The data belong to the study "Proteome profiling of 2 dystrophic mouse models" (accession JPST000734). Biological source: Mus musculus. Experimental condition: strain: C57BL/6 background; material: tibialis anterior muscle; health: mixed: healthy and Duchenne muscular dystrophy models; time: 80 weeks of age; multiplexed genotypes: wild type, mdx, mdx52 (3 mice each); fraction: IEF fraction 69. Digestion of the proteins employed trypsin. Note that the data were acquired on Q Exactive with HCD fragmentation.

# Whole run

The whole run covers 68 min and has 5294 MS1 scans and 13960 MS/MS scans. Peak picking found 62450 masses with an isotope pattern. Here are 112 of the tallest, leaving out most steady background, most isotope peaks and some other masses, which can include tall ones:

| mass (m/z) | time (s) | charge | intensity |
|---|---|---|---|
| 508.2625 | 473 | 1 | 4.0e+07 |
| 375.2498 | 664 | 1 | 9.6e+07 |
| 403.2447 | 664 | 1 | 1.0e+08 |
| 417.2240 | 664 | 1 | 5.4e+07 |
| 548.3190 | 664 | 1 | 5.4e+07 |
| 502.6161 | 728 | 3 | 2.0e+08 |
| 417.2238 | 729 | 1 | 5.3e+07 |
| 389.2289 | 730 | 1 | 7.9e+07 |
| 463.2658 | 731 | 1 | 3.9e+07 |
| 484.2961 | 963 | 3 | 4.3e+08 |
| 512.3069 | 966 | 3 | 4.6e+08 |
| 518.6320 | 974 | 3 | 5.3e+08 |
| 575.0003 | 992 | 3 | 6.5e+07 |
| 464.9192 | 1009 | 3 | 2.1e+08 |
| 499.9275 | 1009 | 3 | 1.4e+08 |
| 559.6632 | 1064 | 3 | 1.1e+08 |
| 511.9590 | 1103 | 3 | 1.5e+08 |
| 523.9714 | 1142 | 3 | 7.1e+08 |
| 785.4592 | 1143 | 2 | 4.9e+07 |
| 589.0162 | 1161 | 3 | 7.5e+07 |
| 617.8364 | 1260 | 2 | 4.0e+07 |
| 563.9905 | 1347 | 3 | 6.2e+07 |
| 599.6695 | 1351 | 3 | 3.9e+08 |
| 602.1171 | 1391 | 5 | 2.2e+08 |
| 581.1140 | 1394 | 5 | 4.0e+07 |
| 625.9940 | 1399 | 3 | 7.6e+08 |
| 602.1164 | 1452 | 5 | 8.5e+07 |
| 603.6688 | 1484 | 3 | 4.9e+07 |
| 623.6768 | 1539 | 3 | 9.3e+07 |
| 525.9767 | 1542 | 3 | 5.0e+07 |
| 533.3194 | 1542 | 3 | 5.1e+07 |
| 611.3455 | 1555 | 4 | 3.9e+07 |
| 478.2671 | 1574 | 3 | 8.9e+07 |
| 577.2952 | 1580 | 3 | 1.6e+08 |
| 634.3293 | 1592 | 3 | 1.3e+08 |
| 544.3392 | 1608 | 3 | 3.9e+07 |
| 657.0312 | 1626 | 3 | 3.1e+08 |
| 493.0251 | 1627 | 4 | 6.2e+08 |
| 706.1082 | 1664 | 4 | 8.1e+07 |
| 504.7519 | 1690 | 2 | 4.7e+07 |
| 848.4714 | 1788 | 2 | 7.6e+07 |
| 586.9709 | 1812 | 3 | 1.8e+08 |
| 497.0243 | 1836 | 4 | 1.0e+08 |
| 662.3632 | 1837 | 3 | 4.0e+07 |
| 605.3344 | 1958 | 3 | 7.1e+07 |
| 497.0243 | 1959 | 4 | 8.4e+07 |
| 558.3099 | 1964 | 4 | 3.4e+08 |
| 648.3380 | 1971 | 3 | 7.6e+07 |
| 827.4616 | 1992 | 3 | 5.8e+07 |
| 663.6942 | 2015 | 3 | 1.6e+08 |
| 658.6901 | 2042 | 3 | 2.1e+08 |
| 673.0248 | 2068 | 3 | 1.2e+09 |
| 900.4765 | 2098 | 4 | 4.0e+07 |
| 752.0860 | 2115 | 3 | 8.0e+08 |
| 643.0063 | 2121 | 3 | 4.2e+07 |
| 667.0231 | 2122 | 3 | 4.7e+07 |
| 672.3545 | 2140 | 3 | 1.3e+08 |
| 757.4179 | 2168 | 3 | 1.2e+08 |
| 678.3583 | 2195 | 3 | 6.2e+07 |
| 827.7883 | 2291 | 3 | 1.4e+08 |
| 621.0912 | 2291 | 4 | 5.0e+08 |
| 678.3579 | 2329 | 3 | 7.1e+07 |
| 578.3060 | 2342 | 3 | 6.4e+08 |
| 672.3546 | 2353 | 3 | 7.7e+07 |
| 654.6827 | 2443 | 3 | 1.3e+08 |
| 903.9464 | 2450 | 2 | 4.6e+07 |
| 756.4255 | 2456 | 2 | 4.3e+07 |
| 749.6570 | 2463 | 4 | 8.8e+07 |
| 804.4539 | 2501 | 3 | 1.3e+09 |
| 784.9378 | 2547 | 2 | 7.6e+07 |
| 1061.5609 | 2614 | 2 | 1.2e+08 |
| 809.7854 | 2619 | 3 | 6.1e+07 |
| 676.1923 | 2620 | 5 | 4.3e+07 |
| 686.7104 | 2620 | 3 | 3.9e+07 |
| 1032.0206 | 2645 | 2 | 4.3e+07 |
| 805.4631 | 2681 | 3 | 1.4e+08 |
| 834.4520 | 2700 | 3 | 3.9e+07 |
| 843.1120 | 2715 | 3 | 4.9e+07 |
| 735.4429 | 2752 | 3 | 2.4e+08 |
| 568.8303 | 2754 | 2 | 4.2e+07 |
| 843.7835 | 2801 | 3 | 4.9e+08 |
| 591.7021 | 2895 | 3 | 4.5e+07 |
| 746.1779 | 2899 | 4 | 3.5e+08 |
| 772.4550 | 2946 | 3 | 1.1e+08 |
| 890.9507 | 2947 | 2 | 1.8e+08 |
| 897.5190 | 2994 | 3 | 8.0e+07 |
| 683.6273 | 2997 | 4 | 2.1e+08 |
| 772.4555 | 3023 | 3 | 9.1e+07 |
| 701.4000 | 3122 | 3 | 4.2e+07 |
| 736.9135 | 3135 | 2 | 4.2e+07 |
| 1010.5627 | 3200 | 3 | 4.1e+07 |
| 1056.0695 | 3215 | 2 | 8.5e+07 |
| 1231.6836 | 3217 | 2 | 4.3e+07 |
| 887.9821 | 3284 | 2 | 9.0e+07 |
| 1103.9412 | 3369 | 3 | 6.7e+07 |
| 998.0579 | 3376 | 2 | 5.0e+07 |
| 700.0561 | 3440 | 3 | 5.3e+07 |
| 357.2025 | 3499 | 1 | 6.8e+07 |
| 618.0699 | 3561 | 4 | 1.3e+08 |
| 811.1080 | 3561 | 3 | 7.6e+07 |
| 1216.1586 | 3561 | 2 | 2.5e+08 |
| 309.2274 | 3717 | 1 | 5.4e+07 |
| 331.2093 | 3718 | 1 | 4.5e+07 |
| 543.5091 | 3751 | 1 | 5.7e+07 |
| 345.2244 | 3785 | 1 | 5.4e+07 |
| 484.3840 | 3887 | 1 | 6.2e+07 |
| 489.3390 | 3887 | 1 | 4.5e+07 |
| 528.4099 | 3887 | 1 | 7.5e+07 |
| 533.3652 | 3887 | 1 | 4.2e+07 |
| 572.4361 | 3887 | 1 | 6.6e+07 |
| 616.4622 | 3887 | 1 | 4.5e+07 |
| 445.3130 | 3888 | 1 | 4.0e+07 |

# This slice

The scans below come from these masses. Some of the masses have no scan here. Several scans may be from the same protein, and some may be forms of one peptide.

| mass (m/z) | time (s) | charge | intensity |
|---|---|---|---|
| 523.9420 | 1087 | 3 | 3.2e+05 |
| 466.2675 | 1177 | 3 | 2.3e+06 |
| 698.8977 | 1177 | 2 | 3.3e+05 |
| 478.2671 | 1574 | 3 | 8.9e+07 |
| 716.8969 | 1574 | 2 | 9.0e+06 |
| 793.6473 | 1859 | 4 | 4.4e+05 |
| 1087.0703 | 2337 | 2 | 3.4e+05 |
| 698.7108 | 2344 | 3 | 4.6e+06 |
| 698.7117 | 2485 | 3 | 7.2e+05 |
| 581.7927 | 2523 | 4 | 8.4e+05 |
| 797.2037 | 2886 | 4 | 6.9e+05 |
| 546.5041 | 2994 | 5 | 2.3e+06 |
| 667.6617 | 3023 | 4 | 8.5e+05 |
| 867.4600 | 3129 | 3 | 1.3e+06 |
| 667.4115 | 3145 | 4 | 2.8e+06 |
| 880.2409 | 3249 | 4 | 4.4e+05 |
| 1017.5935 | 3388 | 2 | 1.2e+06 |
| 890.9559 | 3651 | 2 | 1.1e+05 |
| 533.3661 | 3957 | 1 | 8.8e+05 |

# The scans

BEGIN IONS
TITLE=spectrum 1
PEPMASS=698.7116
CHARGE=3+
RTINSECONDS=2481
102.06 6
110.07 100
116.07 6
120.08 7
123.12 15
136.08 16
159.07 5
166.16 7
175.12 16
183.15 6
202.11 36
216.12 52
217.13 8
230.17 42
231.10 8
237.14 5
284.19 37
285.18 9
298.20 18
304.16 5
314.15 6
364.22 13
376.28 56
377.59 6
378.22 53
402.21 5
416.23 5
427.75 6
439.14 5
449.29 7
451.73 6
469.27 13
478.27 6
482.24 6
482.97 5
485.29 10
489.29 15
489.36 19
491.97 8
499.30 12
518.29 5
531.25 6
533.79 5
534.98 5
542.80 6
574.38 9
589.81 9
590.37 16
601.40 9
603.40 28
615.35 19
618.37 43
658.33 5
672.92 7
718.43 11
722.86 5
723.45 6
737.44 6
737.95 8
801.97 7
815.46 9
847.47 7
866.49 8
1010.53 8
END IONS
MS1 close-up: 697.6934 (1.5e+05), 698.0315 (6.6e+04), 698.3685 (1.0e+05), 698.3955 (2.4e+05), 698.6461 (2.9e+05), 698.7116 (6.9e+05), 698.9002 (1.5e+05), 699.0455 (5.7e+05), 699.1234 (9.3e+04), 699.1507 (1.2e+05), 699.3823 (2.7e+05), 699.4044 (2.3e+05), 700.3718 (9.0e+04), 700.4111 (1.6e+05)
Peptide: no peptide assigned

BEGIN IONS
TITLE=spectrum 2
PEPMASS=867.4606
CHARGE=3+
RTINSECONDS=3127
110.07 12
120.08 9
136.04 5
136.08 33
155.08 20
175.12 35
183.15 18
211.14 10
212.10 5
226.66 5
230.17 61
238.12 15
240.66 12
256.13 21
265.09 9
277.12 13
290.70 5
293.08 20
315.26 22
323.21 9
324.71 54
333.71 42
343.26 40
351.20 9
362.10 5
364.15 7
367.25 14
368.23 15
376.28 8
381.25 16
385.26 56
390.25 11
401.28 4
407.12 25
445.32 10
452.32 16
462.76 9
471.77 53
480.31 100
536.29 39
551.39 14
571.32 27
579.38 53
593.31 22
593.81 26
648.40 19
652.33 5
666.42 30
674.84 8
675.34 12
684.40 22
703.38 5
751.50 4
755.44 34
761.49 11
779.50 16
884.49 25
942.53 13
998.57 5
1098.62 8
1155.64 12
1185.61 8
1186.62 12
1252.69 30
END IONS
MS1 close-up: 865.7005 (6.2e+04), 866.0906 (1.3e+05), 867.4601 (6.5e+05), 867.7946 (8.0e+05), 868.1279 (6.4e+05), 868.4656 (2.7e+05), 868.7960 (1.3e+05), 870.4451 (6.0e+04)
Peptide: [+229.1629]-LHVSLM[+31.9898]ENYPGTLEALGEPIR
Probability correct: 90%
Annotation: 175.12 is y1; 385.26 is y3; 571.32 is y5; 684.40 is y6; 755.44 is y7; 884.49 is y8; 1098.62 is y10; 1155.64 is y11; 1252.69 is y12; 343.26 is b1; 480.31 is b2; 240.66 is b2++; 579.38 is b3; 666.42 is b4; 333.71 is b4++; 779.50 is b5; 390.25 is b5++; 942.53 is b6; 471.77 is b6++; 536.29 is b7++; 1185.61 is b8; 593.31 is b8++; 674.84 is b9++; 368.23 is y3-NH3; 648.40 is b4-H2O; 324.71 is b4-H2O++; 761.49 is b5-H2O; 381.25 is b5-H2O++; 462.76 is b6-H2O++; 315.26 is a1; 452.32 is a2; 551.39 is a3; 751.50 is a5; 155.08 is internal-PG; 183.15 is internal-PI-CO; 211.14 is internal-PI; 238.12 is internal-PGT-H2O; 256.13 is internal-PGT; 265.09 is internal-M[+31.9898]E-CO; 277.12 is internal-LM[+31.9898]; 293.08 is internal-M[+31.9898]E; 364.15 is internal-SLM[+31.9898]; 407.12 is internal-M[+31.9898]EN; 110.07 is Imm-H; 136.08 is Imm-Y; 230.17 is tag ion; 593.81 is b8++ 13C; 675.34 is b9++ 13C; 1186.62 is b8 13C

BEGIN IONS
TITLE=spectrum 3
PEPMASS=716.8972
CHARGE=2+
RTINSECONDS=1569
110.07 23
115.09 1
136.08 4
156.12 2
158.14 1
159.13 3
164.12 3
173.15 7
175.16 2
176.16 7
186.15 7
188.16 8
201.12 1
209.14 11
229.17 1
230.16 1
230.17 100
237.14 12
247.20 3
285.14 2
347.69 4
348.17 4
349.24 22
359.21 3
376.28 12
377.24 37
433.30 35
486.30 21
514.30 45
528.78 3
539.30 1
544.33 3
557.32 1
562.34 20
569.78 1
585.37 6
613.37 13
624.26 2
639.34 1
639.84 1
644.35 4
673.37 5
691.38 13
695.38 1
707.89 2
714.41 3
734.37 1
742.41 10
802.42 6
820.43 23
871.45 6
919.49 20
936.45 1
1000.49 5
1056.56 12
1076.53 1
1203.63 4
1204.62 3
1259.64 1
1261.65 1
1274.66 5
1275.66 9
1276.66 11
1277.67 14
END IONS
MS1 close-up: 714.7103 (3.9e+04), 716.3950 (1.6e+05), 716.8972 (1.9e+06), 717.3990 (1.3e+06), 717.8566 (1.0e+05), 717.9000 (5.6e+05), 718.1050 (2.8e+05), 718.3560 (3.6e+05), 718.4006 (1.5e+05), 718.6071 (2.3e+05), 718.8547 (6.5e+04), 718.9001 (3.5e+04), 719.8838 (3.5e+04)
Peptide: [+229.1629]-FHVEEEGK[+229.1629]
Probability correct: 99%
Annotation: 376.28 is y1; 433.30 is y2; 562.34 is y3; 691.38 is y4; 820.43 is y5; 919.49 is y6; 1056.56 is y7; 528.78 is y7++; 377.24 is b1; 514.30 is b2; 613.37 is b3; 742.41 is b4; 871.45 is b5; 1000.49 is b6; 544.33 is y3-H2O; 673.37 is y4-H2O; 802.42 is y5-H2O; 349.24 is a1; 486.30 is a2; 585.37 is a3; 714.41 is a4; 707.89 is precursor-H2O++; 209.14 is internal-HV-CO; 237.14 is internal-HV; 110.07 is Imm-H; 230.17 is tag ion

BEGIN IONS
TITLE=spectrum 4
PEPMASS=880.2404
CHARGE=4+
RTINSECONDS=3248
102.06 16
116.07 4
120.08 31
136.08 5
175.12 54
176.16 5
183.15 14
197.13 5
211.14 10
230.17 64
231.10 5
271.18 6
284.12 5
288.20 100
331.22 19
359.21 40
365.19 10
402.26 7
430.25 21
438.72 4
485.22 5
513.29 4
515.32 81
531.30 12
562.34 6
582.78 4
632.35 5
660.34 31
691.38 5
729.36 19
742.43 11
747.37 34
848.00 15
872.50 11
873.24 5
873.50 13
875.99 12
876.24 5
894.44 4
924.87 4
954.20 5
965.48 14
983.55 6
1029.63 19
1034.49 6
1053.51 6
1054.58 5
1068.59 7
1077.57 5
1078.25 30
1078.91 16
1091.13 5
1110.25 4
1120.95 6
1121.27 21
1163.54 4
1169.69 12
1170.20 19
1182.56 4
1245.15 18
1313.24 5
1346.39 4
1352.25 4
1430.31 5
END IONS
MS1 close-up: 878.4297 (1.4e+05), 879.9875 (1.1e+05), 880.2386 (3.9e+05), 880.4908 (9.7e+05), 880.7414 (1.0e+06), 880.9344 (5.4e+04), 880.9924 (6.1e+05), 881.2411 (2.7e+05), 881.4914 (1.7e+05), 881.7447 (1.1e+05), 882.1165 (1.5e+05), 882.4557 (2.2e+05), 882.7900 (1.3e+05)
Peptide: no confident match

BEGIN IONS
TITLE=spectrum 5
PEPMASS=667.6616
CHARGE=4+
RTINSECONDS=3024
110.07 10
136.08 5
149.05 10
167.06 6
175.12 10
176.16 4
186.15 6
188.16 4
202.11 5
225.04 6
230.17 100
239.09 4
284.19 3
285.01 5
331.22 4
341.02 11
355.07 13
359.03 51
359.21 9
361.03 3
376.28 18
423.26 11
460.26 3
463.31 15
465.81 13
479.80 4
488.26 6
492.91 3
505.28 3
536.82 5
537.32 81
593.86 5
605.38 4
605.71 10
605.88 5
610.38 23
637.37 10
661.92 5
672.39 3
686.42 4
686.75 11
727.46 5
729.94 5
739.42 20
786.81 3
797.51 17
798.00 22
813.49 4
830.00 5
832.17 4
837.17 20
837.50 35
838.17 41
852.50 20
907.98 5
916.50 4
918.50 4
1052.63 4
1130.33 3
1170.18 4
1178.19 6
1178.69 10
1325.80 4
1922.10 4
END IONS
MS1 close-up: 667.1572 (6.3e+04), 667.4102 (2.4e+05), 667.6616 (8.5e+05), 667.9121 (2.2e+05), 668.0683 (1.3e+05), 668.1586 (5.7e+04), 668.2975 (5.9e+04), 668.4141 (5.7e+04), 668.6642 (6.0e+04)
Peptide: [+229.1629]-EEK[+229.1629]IDLSAIK[+229.1629]IEFSK[+229.1629] isolated at M+1
Probability correct: 99%
Annotation: 376.28 is y1; 463.31 is y2; 610.38 is y3; 739.42 is y4; 852.50 is y5; 605.38 is y6++; 661.92 is y7++; 797.51 is y10++; 359.21 is b1; 488.26 is b2; 423.26 is b3++; 479.80 is b4++; 537.32 is b5++; 593.86 is b6++; 637.37 is b7++; 605.71 is b10+++; 686.42 is b12+++; 331.22 is a1; 460.26 is a2; 230.17 is tag ion; 605.88 is y6++ 13C; 686.75 is b12+++ 13C; 798.00 is y10++ 13C

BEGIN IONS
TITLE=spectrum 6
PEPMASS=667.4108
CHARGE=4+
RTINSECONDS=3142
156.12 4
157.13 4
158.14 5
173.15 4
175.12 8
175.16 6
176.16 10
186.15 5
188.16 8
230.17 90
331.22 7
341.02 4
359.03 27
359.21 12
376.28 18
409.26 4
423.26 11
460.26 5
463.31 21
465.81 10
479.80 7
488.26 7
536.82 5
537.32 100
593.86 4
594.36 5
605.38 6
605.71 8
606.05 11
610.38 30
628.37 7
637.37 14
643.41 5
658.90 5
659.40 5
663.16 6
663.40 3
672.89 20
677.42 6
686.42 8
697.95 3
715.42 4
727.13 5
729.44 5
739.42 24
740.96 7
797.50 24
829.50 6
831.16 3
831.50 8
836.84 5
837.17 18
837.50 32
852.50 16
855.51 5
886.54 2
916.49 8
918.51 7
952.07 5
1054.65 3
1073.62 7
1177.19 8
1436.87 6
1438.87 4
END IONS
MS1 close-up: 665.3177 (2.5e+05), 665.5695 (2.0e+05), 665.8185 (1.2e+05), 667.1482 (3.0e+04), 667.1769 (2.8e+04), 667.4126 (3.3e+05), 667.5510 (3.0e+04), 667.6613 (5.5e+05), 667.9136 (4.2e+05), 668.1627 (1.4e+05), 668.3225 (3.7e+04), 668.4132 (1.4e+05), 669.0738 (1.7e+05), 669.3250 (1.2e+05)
Peptide: [+229.1629]-EEK[+229.1629]IDLSAIK[+229.1629]IEFSK[+229.1629]
Probability correct: 99%
Annotation: 376.28 is y1; 463.31 is y2; 610.38 is y3; 739.42 is y4; 852.50 is y5; 605.38 is y6++; 740.96 is y9++; 797.50 is y10++; 727.13 is y13+++; 359.21 is b1; 488.26 is b2; 423.26 is b3++; 479.80 is b4++; 1073.62 is b5; 537.32 is b5++; 593.86 is b6++; 637.37 is b7++; 672.89 is b8++; 729.44 is b9++; 605.71 is b10+++; 643.41 is b11+++; 686.42 is b12+++; 628.37 is b7-H2O++; 331.22 is a1; 460.26 is a2; 663.16 is precursor-NH3++++; 715.42 is internal-EK[+229.1629]ID; 230.17 is tag ion; 594.36 is b6++ 13C; 606.05 is b10+++ 13C

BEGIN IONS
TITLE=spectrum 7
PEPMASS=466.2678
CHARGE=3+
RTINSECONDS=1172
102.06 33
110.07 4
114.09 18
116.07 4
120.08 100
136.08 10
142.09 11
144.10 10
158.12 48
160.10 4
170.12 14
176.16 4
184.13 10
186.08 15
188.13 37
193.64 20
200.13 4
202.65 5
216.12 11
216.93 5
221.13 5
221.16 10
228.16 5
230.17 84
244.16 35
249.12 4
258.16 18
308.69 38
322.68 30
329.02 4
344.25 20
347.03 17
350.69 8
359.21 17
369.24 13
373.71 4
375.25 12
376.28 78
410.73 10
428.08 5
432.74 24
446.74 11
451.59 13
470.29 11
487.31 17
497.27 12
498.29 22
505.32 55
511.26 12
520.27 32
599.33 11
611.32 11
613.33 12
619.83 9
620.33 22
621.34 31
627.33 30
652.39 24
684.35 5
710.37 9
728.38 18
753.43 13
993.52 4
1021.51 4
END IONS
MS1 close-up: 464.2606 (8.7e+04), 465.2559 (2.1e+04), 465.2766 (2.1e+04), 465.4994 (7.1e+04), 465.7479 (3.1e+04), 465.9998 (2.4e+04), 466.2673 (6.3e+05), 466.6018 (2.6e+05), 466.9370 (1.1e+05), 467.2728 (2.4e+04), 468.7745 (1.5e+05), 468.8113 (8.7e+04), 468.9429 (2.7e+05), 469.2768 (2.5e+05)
Peptide: [+229.1629]-REETFEK[+229.1629]
Probability correct: 99%
Annotation: 376.28 is y1; 505.32 is y2; 652.39 is y3; 753.43 is y4; 193.64 is b1++; 258.16 is b2++; 322.68 is b3++; 446.74 is b5++; 1021.51 is b6; 511.26 is b6++; 487.31 is y2-H2O; 498.29 is b2-NH3; 627.33 is b3-NH3; 728.38 is b4-NH3; 993.52 is a6; 221.13 is internal-TF-CO; 249.12 is internal-TF; 102.06 is Imm-E; 120.08 is Imm-F; 230.17 is tag ion

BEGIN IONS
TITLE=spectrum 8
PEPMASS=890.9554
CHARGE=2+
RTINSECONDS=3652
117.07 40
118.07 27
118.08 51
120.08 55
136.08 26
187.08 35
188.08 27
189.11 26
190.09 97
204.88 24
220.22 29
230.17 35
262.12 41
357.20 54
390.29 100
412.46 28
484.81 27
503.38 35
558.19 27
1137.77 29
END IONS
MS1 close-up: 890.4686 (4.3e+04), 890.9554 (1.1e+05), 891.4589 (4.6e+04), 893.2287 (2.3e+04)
Peptide: unknown

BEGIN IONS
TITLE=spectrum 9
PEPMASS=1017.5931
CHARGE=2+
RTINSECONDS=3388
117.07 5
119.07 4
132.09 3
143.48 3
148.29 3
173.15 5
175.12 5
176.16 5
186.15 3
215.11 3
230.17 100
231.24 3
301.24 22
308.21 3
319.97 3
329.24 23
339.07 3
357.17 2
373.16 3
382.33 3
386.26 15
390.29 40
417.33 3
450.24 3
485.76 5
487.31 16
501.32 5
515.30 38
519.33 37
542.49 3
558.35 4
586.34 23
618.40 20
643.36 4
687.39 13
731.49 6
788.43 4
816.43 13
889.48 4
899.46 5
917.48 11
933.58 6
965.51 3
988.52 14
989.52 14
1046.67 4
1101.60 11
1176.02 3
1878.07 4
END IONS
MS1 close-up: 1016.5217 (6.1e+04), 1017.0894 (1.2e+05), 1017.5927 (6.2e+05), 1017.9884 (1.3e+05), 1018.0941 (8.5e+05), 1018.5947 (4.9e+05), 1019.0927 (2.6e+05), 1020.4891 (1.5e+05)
Peptide: [+229.1629]-VGEATETALTTLVE[+14.0157]K[+229.1629]
Probability correct: 90%
Annotation: 519.33 is y2; 618.40 is y3; 731.49 is y4; 933.58 is y6; 1046.67 is y7; 329.24 is b1; 386.26 is b2; 515.30 is b3; 586.34 is b4; 687.39 is b5; 816.43 is b6; 917.48 is b7; 988.52 is b8; 1101.60 is b9; 501.32 is y2-H2O; 899.46 is b7-H2O; 301.24 is a1; 487.31 is a3; 558.35 is a4; 788.43 is a6; 889.48 is a7; 230.17 is tag ion; 989.52 is b8 13C

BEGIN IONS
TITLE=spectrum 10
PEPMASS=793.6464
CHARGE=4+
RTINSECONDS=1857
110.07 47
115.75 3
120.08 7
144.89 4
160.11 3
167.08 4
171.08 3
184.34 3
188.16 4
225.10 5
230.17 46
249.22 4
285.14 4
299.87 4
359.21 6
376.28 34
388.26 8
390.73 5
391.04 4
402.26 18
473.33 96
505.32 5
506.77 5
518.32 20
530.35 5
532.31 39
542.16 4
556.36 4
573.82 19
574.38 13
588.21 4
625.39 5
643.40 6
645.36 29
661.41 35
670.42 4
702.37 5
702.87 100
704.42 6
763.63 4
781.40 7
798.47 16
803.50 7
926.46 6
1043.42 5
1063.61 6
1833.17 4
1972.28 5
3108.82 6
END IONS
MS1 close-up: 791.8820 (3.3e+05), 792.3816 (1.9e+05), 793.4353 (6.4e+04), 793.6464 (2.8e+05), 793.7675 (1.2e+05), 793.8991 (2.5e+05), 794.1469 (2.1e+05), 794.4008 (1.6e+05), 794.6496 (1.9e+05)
Peptide: [+229.1629]-ESK[+229.1629]PYPEDPSC[+57.0215]TM[+15.9949]TEFHSTPK[+229.1629]
Probability correct: 99%
Annotation: 376.28 is y1; 473.33 is y2; 574.38 is y3; 661.41 is y4; 798.47 is y5; 359.21 is b1; 803.50 is b3; 402.26 is b3++; 1063.61 is b5; 532.31 is b5++; 645.36 is b7++; 702.87 is b8++; 556.36 is y3-H2O; 643.40 is y4-H2O; 390.73 is y5-H2O++; 225.10 is internal-HS; 285.14 is internal-FH; 110.07 is Imm-H; 120.08 is Imm-F; 230.17 is tag ion

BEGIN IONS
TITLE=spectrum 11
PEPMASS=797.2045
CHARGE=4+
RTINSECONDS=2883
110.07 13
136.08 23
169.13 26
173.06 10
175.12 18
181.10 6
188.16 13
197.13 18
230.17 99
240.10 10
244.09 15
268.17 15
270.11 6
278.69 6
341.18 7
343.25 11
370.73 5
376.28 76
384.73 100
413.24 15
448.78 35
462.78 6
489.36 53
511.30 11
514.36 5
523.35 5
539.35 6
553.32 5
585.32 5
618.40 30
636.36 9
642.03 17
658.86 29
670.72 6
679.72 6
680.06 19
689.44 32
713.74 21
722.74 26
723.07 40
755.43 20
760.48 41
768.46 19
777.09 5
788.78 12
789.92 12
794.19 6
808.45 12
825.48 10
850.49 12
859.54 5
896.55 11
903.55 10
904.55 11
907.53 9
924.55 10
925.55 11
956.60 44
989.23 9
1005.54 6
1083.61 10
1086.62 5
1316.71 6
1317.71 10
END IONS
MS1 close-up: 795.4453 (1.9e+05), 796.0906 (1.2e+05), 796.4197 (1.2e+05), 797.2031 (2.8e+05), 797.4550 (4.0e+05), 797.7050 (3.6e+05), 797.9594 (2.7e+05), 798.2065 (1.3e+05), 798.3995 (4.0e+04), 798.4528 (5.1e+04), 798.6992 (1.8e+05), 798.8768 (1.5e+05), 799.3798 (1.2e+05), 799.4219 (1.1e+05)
Peptide: [+229.1629]-LGRPDGVPM[+15.9949]PDK[+229.1629]YSLEPVAAELK[+229.1629]
Probability correct: 85%
Alternative assignments: [+229.1629]-LGRPDGVPMP[+15.9949]DK[+229.1629]YSLEPVAAELK[+229.1629] - 10%
Same sequence; the site is what is uncertain.
Annotation (best match): 376.28 is y1; 489.36 is y2; 618.40 is y3; 689.44 is y4; 760.48 is y5; 859.54 is y6; 956.60 is y7; 903.55 is y12++; 343.25 is b1; 278.69 is b3++; 768.46 is b5; 384.73 is b5++; 825.48 is b6; 413.24 is b6++; 924.55 is b7; 462.78 is b7++; 511.30 is b8++; 539.35 is b3-NH3; 808.45 is b6-NH3; 907.53 is b7-NH3; 1316.71 is b11-CH4SO; 896.55 is a7; 169.13 is internal-VP-CO; 173.06 is internal-DG; 197.13 is internal-VP; 268.17 is internal-PVA; 270.11 is internal-PDG; 636.36 is internal-DK[+229.1629]Y; 136.08 is Imm-Y; 230.17 is tag ion; 925.55 is b7 13C

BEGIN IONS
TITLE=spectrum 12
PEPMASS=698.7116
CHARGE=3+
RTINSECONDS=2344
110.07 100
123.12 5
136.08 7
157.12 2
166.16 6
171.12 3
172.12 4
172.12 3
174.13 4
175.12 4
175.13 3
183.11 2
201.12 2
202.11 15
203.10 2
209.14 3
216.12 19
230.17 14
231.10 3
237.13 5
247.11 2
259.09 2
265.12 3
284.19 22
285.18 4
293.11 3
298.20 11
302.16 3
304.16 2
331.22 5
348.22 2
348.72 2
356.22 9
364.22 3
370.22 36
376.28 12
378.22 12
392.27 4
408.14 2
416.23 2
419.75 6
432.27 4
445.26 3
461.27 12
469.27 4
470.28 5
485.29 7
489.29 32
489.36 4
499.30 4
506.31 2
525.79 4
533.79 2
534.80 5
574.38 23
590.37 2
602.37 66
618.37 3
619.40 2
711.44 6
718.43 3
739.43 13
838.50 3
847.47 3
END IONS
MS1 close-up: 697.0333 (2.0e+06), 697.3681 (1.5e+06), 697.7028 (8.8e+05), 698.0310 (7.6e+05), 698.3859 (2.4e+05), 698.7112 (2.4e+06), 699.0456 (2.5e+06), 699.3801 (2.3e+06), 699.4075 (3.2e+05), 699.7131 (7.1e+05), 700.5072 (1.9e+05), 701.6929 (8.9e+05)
Peptide: no reliable match

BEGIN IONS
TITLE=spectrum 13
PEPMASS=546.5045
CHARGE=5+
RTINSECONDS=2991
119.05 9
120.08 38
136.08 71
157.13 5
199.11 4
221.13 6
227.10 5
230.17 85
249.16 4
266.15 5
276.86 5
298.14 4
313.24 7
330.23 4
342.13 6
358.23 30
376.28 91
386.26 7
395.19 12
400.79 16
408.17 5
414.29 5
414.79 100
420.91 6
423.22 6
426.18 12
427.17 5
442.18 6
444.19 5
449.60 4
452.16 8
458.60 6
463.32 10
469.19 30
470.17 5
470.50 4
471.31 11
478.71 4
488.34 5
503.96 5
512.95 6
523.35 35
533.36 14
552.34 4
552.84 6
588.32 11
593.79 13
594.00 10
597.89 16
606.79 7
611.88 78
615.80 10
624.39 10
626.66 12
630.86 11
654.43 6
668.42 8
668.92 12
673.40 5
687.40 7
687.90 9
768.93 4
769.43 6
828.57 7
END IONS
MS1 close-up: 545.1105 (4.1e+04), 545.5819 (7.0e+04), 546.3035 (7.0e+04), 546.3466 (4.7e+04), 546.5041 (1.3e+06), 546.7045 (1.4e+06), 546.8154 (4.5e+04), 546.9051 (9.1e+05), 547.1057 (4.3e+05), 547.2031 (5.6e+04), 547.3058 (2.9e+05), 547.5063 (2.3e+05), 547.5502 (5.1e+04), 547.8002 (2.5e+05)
Peptide: [+229.1629]-QLK[+229.1629]PPAELYPEDINTFK[+229.1629] and a calcium ion in place of two protons (+37.947 Da), position not fixed by the fragments
Probability correct: 90%
Annotation: 376.28 is y1; 523.35 is y2; 624.39 is y3; 615.80 is y8++; 358.23 is b1; 471.31 is b2; 828.57 is b3; 414.79 is b3++; 463.32 is b4++; 611.88 is b7++; 668.42 is b8++; 606.79 is y8-H2O++; 330.23 is a1; 266.15 is internal-PPA; 298.14 is internal-PAE; 395.19 is internal-PPAE; 120.08 is Imm-F; 136.08 is Imm-Y; 230.17 is tag ion; 668.92 is b8++ 13C

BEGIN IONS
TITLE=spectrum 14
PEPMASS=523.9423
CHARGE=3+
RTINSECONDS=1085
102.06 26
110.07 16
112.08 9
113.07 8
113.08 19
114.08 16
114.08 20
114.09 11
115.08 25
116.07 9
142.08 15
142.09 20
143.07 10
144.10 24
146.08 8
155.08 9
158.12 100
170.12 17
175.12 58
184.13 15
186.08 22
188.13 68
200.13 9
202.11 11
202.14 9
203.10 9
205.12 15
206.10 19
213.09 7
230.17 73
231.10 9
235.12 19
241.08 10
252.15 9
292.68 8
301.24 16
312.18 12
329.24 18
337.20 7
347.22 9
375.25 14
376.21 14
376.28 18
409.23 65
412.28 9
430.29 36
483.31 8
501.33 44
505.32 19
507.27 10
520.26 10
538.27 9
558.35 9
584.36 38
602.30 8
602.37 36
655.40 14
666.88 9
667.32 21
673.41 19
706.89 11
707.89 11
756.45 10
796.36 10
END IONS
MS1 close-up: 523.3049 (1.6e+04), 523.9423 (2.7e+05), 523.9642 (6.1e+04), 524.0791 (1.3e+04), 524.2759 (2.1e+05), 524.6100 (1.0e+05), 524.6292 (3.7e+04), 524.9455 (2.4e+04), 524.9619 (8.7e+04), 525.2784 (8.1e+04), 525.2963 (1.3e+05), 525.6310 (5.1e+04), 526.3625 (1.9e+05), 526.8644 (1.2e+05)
Peptide: [+229.1629]-VTATATEEEPHR
Probability correct: 99%
Annotation: 175.12 is y1; 312.18 is y2; 409.23 is y3; 205.12 is y3++; 538.27 is y4; 667.32 is y5; 796.36 is y6; 329.24 is b1; 430.29 is b2; 501.33 is b3; 602.37 is b4; 673.41 is b5; 520.26 is y4-H2O; 412.28 is b2-H2O; 483.31 is b3-H2O; 584.36 is b4-H2O; 655.40 is b5-H2O; 756.45 is b6-H2O; 301.24 is a1; 102.06 is Imm-E; 110.07 is Imm-H; 230.17 is tag ion

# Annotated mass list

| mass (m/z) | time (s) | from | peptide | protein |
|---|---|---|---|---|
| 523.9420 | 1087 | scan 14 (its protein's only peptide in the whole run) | [+229.1629]-VTATATEEEPHR | She (rests on one peptide) |
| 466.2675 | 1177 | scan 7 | [+229.1629]-REETFEK[+229.1629] | Myom1 |
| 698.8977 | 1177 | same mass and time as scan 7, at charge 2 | [+229.1629]-REETFEK[+229.1629] | Myom1 |
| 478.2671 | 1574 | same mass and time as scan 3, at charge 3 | [+229.1629]-FHVEEEGK[+229.1629] | Pgk1 (or a close relative) |
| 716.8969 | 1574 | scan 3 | [+229.1629]-FHVEEEGK[+229.1629] | Pgk1 (or a close relative) |
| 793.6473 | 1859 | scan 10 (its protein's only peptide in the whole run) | [+229.1629]-ESK[+229.1629]PYPEDPSC[+57.0215]TM[+15.9949]TEFHSTPK[+229.1629] | Anpep (rests on one peptide) |
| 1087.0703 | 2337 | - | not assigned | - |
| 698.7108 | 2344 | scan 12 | not assigned | - |
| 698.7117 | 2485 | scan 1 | not assigned | - |
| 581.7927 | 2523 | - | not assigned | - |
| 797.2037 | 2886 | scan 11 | [+229.1629]-LGRPDGVPM[+15.9949]PDK[+229.1629]YSLEPVAAELK[+229.1629] (site uncertain) | Pgk1 |
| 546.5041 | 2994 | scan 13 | [+229.1629]-QLK[+229.1629]PPAELYPEDINTFK[+229.1629], carrying a calcium ion in place of two protons (+37.947 Da) at an undetermined site | Immt |
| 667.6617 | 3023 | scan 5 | [+229.1629]-EEK[+229.1629]IDLSAIK[+229.1629]IEFSK[+229.1629] isolated at M+1 | Myl1 |
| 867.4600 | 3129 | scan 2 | [+229.1629]-LHVSLM[+31.9898]ENYPGTLEALGEPIR | Obscn |
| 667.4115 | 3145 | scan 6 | [+229.1629]-EEK[+229.1629]IDLSAIK[+229.1629]IEFSK[+229.1629] | Myl1 |
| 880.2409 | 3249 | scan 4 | not assigned | - |
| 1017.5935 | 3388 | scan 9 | [+229.1629]-VGEATETALTTLVE[+14.0157]K[+229.1629] | Atp2a1 |
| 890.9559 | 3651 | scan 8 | not assigned | - |
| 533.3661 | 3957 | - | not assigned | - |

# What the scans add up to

- Scans 3 and 11: 2 peptides of Phosphoglycerate kinase 1 (Pgk1, P09411). These scans cover residues 64-86 and 124-131 of its 417 residues. 1 of the peptides could also come from a close relative.